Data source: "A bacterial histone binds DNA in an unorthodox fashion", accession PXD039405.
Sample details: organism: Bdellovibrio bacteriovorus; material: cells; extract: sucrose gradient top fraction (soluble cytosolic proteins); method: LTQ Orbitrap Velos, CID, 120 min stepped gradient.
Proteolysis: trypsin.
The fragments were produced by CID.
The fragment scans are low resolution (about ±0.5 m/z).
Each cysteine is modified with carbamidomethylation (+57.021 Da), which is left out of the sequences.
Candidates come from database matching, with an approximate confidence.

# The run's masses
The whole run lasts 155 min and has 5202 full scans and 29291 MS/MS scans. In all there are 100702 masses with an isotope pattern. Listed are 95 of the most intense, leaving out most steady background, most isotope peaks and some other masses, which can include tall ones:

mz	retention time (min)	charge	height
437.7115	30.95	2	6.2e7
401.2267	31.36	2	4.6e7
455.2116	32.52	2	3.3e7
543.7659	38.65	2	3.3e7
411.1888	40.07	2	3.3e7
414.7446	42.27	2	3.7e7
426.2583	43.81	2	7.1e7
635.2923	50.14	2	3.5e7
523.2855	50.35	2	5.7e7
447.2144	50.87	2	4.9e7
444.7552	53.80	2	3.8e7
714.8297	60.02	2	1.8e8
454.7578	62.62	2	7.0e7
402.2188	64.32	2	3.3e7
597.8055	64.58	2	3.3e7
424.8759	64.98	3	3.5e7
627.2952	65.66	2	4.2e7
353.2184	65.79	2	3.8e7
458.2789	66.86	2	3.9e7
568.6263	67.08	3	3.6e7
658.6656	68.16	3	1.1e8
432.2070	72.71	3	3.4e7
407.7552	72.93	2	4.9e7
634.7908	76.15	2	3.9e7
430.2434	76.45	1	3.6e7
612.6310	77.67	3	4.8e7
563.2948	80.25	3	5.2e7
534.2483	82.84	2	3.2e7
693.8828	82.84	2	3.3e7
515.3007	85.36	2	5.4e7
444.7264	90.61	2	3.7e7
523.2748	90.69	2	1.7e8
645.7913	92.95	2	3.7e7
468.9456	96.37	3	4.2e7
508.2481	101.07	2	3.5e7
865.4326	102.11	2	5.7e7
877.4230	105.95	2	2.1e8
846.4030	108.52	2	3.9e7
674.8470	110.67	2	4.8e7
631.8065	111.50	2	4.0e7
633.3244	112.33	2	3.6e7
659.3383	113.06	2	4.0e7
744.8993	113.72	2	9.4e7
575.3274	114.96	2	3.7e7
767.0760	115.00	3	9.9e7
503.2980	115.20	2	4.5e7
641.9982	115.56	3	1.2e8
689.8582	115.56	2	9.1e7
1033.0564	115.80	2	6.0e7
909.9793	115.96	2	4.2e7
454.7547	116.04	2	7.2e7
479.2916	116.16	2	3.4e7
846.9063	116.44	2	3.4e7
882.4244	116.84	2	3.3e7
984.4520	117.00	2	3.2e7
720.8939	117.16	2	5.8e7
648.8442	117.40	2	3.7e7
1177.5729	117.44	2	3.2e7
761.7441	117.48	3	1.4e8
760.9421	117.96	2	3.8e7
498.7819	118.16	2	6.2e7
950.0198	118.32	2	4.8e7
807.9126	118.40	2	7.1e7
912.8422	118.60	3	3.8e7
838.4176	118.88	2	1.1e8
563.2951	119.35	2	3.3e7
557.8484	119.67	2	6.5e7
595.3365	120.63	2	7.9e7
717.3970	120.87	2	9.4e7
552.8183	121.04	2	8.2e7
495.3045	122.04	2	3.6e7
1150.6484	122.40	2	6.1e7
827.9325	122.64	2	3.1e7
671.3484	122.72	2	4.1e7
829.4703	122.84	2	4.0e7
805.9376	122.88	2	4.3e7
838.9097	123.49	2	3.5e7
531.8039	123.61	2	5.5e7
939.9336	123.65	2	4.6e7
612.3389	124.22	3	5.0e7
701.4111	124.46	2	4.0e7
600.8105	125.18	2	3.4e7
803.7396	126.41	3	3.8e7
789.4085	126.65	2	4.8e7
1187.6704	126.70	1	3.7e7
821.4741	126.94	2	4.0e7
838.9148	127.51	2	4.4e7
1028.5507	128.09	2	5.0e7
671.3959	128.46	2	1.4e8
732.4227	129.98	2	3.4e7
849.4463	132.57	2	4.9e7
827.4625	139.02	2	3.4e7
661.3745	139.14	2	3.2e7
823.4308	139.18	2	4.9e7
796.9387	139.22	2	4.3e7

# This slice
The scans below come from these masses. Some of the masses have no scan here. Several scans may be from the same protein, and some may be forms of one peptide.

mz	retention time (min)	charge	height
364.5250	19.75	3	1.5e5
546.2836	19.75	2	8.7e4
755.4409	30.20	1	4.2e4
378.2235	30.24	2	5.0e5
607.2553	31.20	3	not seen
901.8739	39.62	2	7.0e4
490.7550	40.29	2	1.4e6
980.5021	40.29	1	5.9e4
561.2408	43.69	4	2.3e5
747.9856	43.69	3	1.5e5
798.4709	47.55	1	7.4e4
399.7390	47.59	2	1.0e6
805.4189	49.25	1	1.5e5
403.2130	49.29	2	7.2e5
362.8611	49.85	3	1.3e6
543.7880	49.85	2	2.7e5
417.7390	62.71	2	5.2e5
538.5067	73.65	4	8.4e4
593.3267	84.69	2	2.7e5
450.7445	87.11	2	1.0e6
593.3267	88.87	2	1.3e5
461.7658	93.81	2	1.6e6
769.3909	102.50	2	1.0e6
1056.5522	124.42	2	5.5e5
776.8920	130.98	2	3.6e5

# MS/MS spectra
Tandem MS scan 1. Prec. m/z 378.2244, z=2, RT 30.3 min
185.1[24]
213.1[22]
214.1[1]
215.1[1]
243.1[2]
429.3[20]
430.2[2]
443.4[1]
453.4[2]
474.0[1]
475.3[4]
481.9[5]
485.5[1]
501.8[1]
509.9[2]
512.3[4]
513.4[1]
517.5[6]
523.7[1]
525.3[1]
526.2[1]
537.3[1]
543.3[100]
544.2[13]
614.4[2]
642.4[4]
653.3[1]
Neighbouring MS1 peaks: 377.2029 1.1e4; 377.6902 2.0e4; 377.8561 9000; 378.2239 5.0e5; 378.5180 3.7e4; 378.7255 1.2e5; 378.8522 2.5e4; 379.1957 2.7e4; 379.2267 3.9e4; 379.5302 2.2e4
Assigned peaks: y5 (543.3) | a2 (185.1) | b2 (213.1) | y4 (429.3) | y5+i (544.2) | y6 (642.4) | y4+i (430.2)
Candidate peptides:
  LVNPANK (confidence 95%)
Protein: succinate dehydrogenase (sdhA, Q6MRQ0)

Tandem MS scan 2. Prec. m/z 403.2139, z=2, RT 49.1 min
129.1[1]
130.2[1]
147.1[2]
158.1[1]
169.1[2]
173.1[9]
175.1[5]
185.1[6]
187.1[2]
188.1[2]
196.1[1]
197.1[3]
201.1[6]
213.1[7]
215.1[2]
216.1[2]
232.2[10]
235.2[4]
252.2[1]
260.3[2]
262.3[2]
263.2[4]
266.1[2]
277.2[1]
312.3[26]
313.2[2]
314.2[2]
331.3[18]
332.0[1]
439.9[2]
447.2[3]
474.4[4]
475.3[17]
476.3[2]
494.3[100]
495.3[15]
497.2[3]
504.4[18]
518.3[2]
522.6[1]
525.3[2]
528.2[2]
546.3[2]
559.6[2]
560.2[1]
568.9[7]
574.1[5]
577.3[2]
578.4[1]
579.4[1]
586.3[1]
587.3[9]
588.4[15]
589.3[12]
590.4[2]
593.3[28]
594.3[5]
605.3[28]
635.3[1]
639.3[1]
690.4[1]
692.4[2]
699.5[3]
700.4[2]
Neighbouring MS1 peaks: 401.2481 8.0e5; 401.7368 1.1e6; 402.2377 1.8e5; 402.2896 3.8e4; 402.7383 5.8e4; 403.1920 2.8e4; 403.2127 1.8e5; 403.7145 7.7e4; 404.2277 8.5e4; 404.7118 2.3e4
Assigned peaks: y4 (494.3) | y5 (593.3) | b3 (312.3) | y3 (331.3) | b4 (475.3) | y4+i (495.3) | y2 (232.2) | b2 (213.1) | a2 (185.1) | y5+i (594.3) | y1 (175.1) | y3-NH3 (314.2)
Candidate peptides:
  DPVYVGR (confidence 99%)
Protein: Aspartate-semialdehyde dehydrogenase (asd, Q6MQI2)

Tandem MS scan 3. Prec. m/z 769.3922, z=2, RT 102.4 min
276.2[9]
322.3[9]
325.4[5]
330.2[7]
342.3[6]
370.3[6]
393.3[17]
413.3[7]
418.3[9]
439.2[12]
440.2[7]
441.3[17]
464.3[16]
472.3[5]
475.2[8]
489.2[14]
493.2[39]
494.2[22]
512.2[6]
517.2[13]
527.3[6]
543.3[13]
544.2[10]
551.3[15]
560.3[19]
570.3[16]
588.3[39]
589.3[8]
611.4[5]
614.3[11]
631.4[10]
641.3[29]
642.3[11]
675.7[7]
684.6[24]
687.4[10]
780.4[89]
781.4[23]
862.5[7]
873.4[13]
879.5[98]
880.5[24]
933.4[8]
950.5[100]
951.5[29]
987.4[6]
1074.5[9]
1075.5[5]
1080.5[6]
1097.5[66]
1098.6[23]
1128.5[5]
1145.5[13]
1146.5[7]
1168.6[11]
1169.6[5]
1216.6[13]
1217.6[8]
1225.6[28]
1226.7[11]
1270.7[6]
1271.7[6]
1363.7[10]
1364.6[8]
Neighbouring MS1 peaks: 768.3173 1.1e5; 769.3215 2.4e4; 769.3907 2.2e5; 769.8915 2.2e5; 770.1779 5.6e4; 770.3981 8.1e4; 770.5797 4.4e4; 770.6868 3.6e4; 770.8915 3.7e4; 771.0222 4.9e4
Assigned peaks: y9 (950.5) | y8 (879.5) | y7 (780.4) | y10 (1097.5) | b7 (588.3) | b8-H2O (641.3) | y9+i (951.5) | y12 (1225.6) | y14(2+) (684.6) | y8+i (880.5) | y7+i (781.4) | y10+i (1098.6) | a7 (560.3) | b6 (441.3) | y3 (393.3) | b7-H2O (570.3) | y4 (464.3) | y5 (551.3) | b13 (1145.5) | b10 (873.4) | b14 (1216.6) | y11 (1168.6) | y12+i (1226.7) | b8-H2O+i (642.3) | b15 (1363.7) | a8 (631.4) | b12 (1074.5) | y2 (322.3) | y9-NH3 (933.4) | b7+i (589.3) | b15+i (1364.6) | b14+i (1217.6) | y8-NH3 (862.5) | b13+i (1146.5) | a6 (413.3) | b11 (987.4) | a5 (342.3) | y10-NH3 (1080.5) | b5 (370.3) | y11+i (1169.6) | b13-NH3 (1128.5) | b12+i (1075.5)
Candidate peptides:
  AVAAGAFAVDNSAAFR (confidence 99%)
Protein: Aspartate-semialdehyde dehydrogenase (asd, Q6MQI2)

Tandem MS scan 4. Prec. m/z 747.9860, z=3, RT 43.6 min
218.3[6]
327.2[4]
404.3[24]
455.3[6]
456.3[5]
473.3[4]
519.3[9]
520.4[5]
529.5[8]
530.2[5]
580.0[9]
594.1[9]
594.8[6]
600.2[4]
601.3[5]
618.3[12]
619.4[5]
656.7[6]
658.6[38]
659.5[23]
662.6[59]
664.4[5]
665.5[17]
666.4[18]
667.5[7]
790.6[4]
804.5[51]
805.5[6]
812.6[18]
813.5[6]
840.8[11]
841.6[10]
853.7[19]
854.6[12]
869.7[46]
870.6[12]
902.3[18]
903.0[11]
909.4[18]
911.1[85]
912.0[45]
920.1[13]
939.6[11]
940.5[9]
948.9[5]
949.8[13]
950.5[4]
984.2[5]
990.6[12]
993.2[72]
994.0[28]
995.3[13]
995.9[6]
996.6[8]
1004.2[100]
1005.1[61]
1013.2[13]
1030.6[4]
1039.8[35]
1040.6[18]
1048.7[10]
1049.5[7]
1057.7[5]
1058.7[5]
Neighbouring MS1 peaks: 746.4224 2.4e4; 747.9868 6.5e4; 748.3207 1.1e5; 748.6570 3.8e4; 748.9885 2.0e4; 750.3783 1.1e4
Assigned peaks: b15-H2O(2+) (911.1) | y17(2+) (993.2) | y11(2+) or y17(3+) (662.6) | y15(2+) (869.7) | y4 (404.3) | b8-NH3 (902.3) | y13(2+) (812.6) | y8 (909.4) | y16(2+) (949.8) | b17(2+) (1013.2) | b15(2+) (920.1) | y6 (618.3) | y14(2+) (840.8) | b18(2+) or y18-H2O(2+) (1048.7) | y5 (519.3) | y15(3+) (580.0) | y2 (218.3) | y8(2+) (455.3) | y18(2+) (1057.7) | y6-H2O (600.2) | b3-H2O (327.2)
Candidate peptides:
  QESCGGHYREEYQVDGEAK (confidence 99%)
Protein: succinate dehydrogenase (sdhA, Q6MRQ0)

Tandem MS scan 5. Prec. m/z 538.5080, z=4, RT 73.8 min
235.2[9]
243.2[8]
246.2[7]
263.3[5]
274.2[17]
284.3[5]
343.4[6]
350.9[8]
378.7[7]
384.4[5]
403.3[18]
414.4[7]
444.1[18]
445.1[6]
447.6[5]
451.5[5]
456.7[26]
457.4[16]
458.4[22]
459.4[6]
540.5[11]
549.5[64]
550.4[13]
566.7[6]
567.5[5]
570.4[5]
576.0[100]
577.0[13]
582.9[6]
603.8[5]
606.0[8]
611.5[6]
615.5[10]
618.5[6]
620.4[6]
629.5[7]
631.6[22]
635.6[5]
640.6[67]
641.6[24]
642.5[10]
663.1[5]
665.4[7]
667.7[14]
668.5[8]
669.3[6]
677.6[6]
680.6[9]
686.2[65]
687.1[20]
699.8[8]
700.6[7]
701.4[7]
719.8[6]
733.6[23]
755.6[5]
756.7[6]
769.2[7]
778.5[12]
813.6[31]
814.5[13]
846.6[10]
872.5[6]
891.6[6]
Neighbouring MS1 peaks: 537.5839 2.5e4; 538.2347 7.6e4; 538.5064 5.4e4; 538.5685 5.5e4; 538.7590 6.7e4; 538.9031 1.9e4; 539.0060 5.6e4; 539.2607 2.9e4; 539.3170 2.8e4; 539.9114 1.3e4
Assigned peaks: y10(2+) (576.0) | y11(2+) (640.6) | b6 (686.2) | y12(2+) (733.6) | y11-H2O(2+) (631.6) | y4 (458.4) | b6+i (687.1) | y8(2+) (444.1) | y2 (274.2) | y16(3+) or b5 (615.5) | y6(2+) (350.9) | b7 (872.5) | b9(2+) (582.9) | y4+i (459.4)
Candidate peptides:
  FCHVAAWEYTGENKPSVR (confidence 99%)
Protein: succinate dehydrogenase (sdhA, Q6MRQ0)

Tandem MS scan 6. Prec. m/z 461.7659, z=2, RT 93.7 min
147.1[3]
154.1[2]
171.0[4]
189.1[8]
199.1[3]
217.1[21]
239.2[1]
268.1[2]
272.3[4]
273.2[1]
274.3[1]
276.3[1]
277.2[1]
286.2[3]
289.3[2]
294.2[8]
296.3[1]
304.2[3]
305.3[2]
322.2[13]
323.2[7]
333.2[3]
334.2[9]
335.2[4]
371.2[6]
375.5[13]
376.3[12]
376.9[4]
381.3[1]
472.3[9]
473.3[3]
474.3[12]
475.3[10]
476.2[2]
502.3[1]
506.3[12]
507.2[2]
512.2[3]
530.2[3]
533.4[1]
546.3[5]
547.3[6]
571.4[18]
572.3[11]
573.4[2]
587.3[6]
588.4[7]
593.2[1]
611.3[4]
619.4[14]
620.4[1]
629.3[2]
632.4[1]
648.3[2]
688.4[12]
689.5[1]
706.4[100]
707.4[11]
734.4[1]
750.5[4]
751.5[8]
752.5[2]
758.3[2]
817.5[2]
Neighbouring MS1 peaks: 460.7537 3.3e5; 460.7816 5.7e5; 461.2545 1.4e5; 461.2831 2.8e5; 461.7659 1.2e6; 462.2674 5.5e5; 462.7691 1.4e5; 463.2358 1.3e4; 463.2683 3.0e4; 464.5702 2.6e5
Assigned peaks: y6 (706.4) | b2 (217.1) | y5 (619.4) | y4 (506.3) | y6-H2O (688.4) | y6+i (707.4) | a2 (189.1) | y2 (294.2) | b6-H2O (611.3) | b3-H2O (286.2) | b5-H2O (512.2) | b3 (304.2) | b5 (530.2) | y1 (147.1) | b2-H2O (199.1) | y7-H2O (817.5) | b6 (629.3) | y4+i (507.2) | y5+i (620.4)
Candidate peptides:
  SESLIVFK (confidence 99%)
Protein: PilZ domain-containing protein (Bd2880, Q6MJA1)

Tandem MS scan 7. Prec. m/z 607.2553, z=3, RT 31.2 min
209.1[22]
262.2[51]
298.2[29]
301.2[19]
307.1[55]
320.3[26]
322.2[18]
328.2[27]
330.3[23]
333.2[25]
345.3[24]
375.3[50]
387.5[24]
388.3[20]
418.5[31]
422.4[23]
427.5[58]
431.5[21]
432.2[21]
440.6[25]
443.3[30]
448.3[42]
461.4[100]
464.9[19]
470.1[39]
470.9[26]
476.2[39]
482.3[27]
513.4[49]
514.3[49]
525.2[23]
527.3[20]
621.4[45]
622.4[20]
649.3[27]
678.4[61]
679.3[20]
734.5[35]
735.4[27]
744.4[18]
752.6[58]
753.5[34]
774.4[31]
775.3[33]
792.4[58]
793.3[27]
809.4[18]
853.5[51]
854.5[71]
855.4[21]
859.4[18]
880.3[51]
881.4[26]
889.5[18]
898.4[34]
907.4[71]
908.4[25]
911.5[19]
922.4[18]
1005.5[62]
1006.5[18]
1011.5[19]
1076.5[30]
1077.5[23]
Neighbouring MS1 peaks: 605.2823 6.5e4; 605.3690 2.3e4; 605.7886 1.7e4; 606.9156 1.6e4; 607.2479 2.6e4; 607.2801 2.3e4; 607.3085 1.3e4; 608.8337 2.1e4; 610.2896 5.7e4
Assigned peaks: y6 (678.4) | y7 (792.4) | b8 (880.3) | b9(2+) (514.3) | y4 (448.3) | y8(2+) (470.1) | b2 (298.2) | y7+i (793.3) | b8+i (881.4) | y3 (333.2) | y6+i (679.3) | y8-NH3 (922.4) | b7 (809.4)
Candidate peptides:
  CHPPESTAM[+15.9949]NTEDSAR picked at isotope +1 (confidence 95%)
Protein: PilZ domain-containing protein (Bd2880, Q6MJA1)

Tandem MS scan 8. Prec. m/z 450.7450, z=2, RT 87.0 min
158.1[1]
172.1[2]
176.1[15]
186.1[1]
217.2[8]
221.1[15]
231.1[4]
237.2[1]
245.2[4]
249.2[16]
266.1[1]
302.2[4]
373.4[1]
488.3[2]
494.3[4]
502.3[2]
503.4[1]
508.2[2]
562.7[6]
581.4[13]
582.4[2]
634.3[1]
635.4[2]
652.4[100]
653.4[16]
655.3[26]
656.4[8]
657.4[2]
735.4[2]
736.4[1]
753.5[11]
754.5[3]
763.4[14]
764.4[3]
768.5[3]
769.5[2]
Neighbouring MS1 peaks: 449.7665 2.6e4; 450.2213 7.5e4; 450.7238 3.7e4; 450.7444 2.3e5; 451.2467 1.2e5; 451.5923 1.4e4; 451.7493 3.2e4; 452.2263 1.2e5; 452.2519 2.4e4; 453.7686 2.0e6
Assigned peaks: y6 (652.4) | b2 (249.2) | y6+i (653.4) | a2 (221.1) | y5 (581.4) | y7 (753.5) | b3-H2O (302.2) | b2-H2O (231.1) | y4 (494.3) | b7 (754.5) | y6-NH3 (635.4) | y5+i (582.4)
Candidate peptides:
  FTASFSIK (confidence 99%)
Protein: PilZ domain-containing protein (Bd2880, Q6MJA1)

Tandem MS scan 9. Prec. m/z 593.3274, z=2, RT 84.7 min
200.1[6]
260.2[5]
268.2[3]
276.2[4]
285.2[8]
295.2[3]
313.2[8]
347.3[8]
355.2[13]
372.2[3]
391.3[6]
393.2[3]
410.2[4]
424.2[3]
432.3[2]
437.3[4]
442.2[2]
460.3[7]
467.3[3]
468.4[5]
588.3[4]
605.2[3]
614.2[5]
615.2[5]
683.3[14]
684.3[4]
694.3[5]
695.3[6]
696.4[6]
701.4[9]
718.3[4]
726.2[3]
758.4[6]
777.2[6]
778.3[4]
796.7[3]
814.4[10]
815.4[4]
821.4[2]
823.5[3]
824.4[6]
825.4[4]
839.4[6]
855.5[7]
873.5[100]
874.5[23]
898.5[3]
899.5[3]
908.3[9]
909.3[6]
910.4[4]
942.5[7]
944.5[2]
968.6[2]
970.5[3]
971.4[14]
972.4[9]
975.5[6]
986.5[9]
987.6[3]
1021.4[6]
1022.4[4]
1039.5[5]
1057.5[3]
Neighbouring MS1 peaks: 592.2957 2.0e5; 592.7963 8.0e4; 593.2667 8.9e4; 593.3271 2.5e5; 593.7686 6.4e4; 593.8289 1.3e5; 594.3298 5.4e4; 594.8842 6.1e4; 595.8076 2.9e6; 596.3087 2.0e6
Assigned peaks: y8 (873.5) | y8+i (874.5) | y6 (701.4) | y9 (986.5) | a4 (285.2) | b4 (313.2) | y3 (347.3) | y4 (460.3) | y8-H2O (855.5) | y7 (758.4) | b9 (839.4) | b3 (200.1) | b11 (1039.5) | b5-H2O (410.2) | y2 (276.2) | y5 (588.3) | b6-H2O (467.3) | b4-H2O (295.2) | y9+i (987.6) | b9-H2O (821.4) | y9-H2O (968.6)
Candidate peptides:
  GAALN[+0.9840]GIQIAEK (confidence 99%)
Protein: Aspartate-semialdehyde dehydrogenase (asd, Q6MQI2)

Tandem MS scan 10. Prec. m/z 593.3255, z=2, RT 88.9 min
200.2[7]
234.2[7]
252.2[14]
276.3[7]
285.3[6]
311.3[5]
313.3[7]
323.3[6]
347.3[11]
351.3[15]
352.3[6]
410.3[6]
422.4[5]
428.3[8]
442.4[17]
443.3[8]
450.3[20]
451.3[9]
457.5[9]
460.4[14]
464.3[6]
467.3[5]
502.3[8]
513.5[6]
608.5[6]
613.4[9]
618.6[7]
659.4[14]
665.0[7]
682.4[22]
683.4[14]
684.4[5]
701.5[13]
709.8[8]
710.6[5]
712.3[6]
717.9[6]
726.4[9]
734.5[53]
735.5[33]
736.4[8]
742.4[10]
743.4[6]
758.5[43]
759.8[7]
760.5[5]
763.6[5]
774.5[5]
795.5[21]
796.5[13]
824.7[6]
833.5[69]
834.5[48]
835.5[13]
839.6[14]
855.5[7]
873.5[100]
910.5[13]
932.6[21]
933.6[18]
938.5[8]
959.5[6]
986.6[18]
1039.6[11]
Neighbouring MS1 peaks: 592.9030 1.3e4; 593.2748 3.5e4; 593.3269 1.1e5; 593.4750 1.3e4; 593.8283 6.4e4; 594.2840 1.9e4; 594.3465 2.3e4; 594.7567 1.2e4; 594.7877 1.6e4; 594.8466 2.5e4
The same precursor as scan 9, but 4 min later. Shared peaks include that scan's b11, y2, y3, y4, y6, y7, y8 and y9.
Assigned peaks: y8 (873.5) | y7 (758.5) | y9 (986.6) | y4-H2O (442.4) | y6(2+) (351.3) | y4 (460.4) | b9 (839.6) | y6 (701.5) | b10 (910.5) | y3 (347.3) | b11 (1039.6) | b8 (726.4) | b5 (428.3) | b3 (200.2) | y2 (276.3) | y8-H2O (855.5) | b4 (313.3) | a4 (285.3) | b5-H2O (410.3) | b6-H2O (467.3)
Candidate peptides:
  GAALN[+0.9840]GIQIAEK (confidence 99%)
Protein: Aspartate-semialdehyde dehydrogenase (asd, Q6MQI2)

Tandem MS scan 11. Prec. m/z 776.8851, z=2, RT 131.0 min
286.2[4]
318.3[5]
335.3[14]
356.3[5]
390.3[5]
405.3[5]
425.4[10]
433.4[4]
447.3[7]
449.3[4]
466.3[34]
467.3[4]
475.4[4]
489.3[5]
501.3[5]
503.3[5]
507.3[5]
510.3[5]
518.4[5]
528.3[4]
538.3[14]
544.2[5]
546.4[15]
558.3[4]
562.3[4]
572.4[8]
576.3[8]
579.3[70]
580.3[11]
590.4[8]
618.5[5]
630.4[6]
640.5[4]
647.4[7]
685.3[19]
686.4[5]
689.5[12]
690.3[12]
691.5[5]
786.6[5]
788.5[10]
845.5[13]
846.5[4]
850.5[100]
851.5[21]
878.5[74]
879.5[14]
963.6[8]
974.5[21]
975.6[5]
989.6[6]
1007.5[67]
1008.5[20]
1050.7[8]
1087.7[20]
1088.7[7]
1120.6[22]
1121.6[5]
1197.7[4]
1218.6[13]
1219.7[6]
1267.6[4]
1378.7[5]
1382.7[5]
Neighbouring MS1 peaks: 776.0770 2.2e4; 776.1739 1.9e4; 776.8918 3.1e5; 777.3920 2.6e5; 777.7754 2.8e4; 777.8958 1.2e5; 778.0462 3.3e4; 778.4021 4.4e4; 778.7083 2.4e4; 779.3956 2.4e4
Assigned peaks: y7 (878.5) | y4 (579.3) | y8 (1007.5) | y3 (466.3) | y9 (1120.6) | b9 (974.5) | y8+i (1008.5) | b10 (1087.7) | b5 (546.4) | y2 (335.3) | y7+i (879.5) | b11 (1218.6) | b8 (845.5) | y4+i (580.3) | b7 (788.5) | b10+i (1088.7) | a6 (647.4) | b11+i (1219.7) | y8-H2O (989.6) | y9+i (1121.6) | b9+i (975.6) | a5 (518.4) | a4 (405.3) | b12 (1378.7) | y2-NH3 (318.3) | y11 (1382.7) | b8+i (846.5) | b3 (286.2) | y3+i (467.3) | y10 (1267.6) | b4 (433.4) | b5-H2O (528.3) | y3-NH3 (449.3) | y4-NH3 (562.3)
Candidate peptides:
  VADFLELGELMCR (confidence 45%)
  VADFIELGELMCR (confidence 45%)
Protein: succinate dehydrogenase (sdhA, Q6MRQ0)

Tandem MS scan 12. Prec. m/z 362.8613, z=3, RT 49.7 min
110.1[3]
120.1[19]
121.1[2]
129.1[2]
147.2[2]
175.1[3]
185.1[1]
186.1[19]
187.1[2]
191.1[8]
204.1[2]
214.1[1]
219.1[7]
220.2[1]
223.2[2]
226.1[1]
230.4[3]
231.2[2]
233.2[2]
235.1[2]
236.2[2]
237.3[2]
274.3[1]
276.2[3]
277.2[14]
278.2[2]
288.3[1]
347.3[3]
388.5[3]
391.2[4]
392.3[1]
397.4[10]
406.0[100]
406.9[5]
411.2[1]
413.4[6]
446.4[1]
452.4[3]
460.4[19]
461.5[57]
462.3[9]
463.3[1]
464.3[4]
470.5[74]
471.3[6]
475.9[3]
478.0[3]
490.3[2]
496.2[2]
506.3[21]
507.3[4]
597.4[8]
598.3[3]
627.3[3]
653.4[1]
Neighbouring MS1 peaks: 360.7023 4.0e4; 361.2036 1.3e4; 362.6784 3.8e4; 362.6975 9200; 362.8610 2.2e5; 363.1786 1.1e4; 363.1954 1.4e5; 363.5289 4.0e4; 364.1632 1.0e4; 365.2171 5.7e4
Assigned peaks: y7(2+) (406.0) | y8(2+) (470.5) | y8-H2O(2+) (461.5) | immonium F (120.1) | y4 (460.4) | b2 (277.2) | b7-H2O(2+) or y7-NH3(2+) (397.4) | y5 (597.4) | b3 (391.2) | immonium H (110.1) | y3 (347.3) | b5 (627.3) | y2 (276.2) | y1 (175.1) | y5+i (598.3) | b4 (490.3) | b3+i (392.3)
Candidate peptides:
  FENVHLATR (confidence 99%)
Protein: succinate dehydrogenase (sdhA, Q6MRQ0)

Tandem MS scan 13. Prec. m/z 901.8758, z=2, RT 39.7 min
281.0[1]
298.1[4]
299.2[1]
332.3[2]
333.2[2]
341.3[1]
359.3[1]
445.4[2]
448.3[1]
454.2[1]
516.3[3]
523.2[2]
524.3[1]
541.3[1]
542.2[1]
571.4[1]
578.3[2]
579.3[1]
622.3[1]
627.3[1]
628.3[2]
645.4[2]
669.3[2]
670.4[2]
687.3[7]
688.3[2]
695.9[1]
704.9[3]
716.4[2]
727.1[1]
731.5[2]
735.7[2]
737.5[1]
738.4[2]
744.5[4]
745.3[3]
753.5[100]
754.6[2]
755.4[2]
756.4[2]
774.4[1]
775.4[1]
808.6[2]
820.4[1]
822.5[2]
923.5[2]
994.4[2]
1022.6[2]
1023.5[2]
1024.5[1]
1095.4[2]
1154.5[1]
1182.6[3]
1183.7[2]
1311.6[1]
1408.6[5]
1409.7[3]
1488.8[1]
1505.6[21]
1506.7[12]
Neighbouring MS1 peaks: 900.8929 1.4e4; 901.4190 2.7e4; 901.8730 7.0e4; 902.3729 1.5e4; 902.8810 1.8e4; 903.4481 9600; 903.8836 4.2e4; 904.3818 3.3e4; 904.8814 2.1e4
Assigned peaks: y14(2+) (753.5) | y14 (1505.6) | y14+i (1506.7) | y13 (1408.6) | b2 (298.1) | y14-H2O(2+) (744.5) | y13(2+) (704.9) | y13+i (1409.7) | y11 (1182.6) | y9 (994.4) | y8 (923.5) | y11+i (1183.7)
Candidate peptides:
  CHPPESTAMNTEDSAR (confidence 99%)
Protein: PilZ domain-containing protein (Bd2880, Q6MJA1)

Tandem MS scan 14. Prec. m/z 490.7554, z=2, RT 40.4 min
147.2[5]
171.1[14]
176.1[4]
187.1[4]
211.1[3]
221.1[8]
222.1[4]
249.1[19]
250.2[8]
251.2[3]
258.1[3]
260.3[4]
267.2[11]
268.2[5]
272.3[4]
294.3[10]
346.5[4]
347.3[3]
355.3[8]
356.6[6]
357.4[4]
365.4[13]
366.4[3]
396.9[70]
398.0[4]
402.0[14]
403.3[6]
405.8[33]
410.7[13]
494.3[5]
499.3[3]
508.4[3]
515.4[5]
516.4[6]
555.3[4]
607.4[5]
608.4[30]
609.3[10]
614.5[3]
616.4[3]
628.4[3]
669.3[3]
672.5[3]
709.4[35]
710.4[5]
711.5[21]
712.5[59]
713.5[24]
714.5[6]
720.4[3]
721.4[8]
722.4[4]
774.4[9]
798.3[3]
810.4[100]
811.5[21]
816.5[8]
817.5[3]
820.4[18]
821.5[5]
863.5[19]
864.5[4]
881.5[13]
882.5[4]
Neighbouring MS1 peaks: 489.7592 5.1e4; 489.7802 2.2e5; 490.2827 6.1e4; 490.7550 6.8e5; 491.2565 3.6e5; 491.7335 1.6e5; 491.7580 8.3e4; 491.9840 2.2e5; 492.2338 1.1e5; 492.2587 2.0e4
Assigned peaks: y7 (810.4) | y7-H2O(2+) (396.9) | y6 (709.4) | y7(2+) (405.8) | y5 (608.4) | y7+i (811.5) | y8-H2O (863.5) | b2 (171.1) | y3 (365.4) | y8 (881.5) | y2 (294.3) | y5+i (609.3) | b8-H2O (816.5) | y1 (147.2) | y4 (494.3) | y6+i (710.4) | y8+i (882.5) | b3 (272.3) | b7-H2O (669.3) | b6 (616.4) | y3+i (366.4)
Candidate peptides:
  VATTNEAFK (confidence 99%)
Protein: succinate dehydrogenase (sdhA, Q6MRQ0)

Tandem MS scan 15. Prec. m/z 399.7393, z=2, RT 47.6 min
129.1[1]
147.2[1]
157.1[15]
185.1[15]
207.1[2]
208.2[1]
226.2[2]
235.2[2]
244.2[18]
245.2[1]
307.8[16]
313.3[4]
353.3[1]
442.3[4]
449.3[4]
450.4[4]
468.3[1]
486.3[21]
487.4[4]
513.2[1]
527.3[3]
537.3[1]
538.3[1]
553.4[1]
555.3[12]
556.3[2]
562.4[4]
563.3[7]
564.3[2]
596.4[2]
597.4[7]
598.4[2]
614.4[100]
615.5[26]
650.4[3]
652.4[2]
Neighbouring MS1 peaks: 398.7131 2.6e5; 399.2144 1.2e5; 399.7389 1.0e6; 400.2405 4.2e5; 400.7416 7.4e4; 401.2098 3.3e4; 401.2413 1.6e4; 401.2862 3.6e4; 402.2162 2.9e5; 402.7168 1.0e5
Assigned peaks: y5 (614.4) | y5+i (615.5) | y4 (486.3) | y2 (244.2) | y5(2+) (307.8) | a2 (157.1) | b2 (185.1) | b5 (555.3) | y5-NH3 (597.4) | b4 (442.3) | y4+i (487.4) | b3 (313.3) | a5 (527.3) | b5+i (556.3) | y5-H2O (596.4) | y2-H2O (226.2) | b6 (652.4) | y5-NH3+i (598.4)
Candidate peptides:
  ALQEIPK (confidence 99%)
Protein: succinate dehydrogenase (sdhA, Q6MRQ0)

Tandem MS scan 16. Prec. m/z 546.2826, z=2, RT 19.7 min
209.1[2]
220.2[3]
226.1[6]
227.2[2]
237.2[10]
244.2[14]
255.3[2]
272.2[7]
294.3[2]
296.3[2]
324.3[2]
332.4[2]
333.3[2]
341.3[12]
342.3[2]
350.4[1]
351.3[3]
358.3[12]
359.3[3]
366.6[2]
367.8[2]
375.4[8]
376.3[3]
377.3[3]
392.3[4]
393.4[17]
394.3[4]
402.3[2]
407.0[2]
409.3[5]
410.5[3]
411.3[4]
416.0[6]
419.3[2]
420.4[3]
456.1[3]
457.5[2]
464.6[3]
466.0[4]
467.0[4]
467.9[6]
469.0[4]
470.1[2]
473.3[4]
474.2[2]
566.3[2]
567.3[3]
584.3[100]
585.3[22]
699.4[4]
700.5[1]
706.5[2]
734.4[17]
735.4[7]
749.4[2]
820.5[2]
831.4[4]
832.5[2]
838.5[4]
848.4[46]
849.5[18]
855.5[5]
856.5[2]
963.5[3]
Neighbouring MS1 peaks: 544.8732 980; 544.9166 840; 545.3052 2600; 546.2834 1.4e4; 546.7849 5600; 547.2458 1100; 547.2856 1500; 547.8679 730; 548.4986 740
Assigned peaks: y5 (584.3) | b7 (848.4) | y5+i (585.3) | b7+i (849.5) | b6 (734.4) | b3 (393.4) | y2 (244.2) | y3-NH3 or y6-H2O(2+) (341.3) | y3 (358.3) | b2 (237.2) | b3-H2O (375.4) | b6+i (735.4) | y2-H2O (226.1) | y7 (855.5) | b7-NH3 (831.4) | y6 (699.4) | b3+i (394.3) | y7-NH3 (838.5) | y5-NH3 (567.3) | y3+i (359.3) | b7-NH3+i (832.5) | y5-H2O (566.3) | a7 (820.5) | y7+i (856.5) | y6+i (700.5)
Candidate peptides:
  VHRDPENPK (confidence 99%)
Protein: Aspartate-semialdehyde dehydrogenase (asd, Q6MQI2)

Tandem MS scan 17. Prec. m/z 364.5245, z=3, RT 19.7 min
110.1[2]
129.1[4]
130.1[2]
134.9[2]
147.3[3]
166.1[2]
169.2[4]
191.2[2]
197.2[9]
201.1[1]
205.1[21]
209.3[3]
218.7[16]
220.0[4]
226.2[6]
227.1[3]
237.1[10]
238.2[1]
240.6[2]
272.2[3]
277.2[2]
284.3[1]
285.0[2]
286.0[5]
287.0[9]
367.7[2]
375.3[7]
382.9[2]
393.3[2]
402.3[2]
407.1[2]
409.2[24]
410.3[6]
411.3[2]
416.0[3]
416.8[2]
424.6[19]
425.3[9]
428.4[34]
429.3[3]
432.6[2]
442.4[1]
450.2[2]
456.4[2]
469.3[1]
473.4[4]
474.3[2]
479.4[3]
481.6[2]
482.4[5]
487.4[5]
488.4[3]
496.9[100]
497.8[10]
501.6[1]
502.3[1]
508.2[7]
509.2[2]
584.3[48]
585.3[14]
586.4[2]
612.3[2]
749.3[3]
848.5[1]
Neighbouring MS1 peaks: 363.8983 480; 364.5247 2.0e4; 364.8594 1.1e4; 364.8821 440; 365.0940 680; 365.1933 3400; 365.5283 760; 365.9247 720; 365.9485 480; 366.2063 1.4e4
Assigned peaks: y8(2+) (496.9) | y5 (584.3) | y7(2+) (428.4) | b7(2+) (424.6) | y5+i (585.3) | b2 (237.1) | b3(2+) (197.2) | b4 (508.2) | y2-H2O (226.2) | y4 (487.4) | b8(2+) (473.4) | y1-H2O (129.1) | y1 (147.3) | b4+i (509.2)
Candidate peptides:
  VHRDPENPK (confidence 99%)
Protein: Aspartate-semialdehyde dehydrogenase (asd, Q6MQI2)

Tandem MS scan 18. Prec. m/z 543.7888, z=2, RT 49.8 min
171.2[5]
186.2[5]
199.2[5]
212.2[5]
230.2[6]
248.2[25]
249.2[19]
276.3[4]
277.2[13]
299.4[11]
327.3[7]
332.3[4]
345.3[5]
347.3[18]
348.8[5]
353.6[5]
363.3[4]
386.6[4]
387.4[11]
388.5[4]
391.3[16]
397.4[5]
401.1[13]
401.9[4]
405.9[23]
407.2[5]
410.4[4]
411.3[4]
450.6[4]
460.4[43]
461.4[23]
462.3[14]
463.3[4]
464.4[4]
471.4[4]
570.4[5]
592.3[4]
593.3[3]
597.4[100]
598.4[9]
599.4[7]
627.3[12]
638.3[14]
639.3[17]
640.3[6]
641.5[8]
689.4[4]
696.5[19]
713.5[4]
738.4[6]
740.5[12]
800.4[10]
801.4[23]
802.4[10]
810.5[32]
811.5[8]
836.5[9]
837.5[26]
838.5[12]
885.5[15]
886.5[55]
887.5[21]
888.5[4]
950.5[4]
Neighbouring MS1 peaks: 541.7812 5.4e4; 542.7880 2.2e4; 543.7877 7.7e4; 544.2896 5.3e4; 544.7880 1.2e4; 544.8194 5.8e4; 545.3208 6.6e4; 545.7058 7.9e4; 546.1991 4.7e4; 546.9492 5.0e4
Same neutral mass as scan 12, in a different charge state and at about the same time. The peaks in common include that scan's b2, b3, b5, y2, y3, y4, y5 and y7(2+).
Assigned peaks: y5 (597.4) | y4 (460.4) | y7 (810.5) | y7(2+) (405.9) | y6 (696.5) | y3 (347.3) | b3 (391.3) | b2 (277.2) | b6 (740.5) | b5 (627.3) | y5(2+) (299.4) | y5+i (598.4) | b7 (811.5) | y6(2+) (348.8) | y2 (276.3) | a3 (363.3)
Candidate peptides:
  FENVHLATR (confidence 99%)
Protein: succinate dehydrogenase (sdhA, Q6MRQ0)

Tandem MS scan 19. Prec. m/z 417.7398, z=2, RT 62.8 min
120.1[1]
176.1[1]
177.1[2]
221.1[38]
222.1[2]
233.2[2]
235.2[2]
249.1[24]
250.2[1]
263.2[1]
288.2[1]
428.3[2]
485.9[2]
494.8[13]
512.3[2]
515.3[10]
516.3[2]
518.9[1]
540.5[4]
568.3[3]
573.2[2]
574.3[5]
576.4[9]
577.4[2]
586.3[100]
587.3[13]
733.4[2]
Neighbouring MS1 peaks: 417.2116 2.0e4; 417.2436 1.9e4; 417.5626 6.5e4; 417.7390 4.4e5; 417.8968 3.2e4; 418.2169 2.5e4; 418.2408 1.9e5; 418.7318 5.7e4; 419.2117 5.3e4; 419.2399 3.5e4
Assigned peaks: y6 (586.3) | a2 (221.1) | b2 (249.1) | y6+i (587.3) | y5 (515.3) | y6-H2O (568.3) | y5+i (516.3)
Candidate peptides:
  TFASPLAK (confidence 99%)
Protein: PilC bacterial type II secretion system protein (pilC, Q6MMW2)

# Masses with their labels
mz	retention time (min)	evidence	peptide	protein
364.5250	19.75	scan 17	VHRDPENPK	asd
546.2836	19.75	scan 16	VHRDPENPK	asd
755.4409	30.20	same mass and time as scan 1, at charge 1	LVNPANK	sdhA
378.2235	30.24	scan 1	LVNPANK	sdhA
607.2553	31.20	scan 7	CHPPESTAM[+15.9949]NTEDSAR picked at isotope +1	PilZ domain-containing protein (Q6MJA1)
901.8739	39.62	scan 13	CHPPESTAMNTEDSAR	PilZ domain-containing protein (Q6MJA1)
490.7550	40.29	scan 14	VATTNEAFK	sdhA
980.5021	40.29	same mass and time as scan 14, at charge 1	VATTNEAFK	sdhA
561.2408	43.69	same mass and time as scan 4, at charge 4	QESCGGHYREEYQVDGEAK	sdhA
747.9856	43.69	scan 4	QESCGGHYREEYQVDGEAK	sdhA
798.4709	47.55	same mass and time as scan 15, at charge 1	ALQEIPK	sdhA
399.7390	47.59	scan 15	ALQEIPK	sdhA
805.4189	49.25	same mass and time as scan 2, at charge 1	DPVYVGR	asd
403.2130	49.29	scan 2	DPVYVGR	asd
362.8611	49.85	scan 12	FENVHLATR	sdhA
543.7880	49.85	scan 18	FENVHLATR	sdhA
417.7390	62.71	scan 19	TFASPLAK	pilC
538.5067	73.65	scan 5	FCHVAAWEYTGENKPSVR	sdhA
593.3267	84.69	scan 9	GAALN[+0.9840]GIQIAEK	asd
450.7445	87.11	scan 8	FTASFSIK	PilZ domain-containing protein (Q6MJA1)
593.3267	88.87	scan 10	GAALN[+0.9840]GIQIAEK	asd
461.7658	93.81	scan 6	SESLIVFK	PilZ domain-containing protein (Q6MJA1)
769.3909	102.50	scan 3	AVAAGAFAVDNSAAFR	asd
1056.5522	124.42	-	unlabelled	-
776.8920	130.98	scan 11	VADFLELGELMCR (I or L uncertain)	sdhA

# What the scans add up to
- Scans 1, 4, 5, 11, 12, 14, 15 and 18: 7 peptides of succinate dehydrogenase (sdhA, Q6MRQ0). These scans cover residues 27-33, 470-478, 527-533, 561-573, 579-597, 603-620 and 627-635 of its 638 residues.
- Scans 2, 3, 9, 10, 16 and 17: 4 peptides of Aspartate-semialdehyde dehydrogenase (asd, Q6MQI2). These scans cover residues 77-92, 282-297 and 311-322 of its 326 residues.
- Scans 6, 7, 8 and 13: 3 peptides of PilZ domain-containing protein (Bd2880, Q6MJA1). These scans cover residues 2-9 and 56-79 of its 228 residues.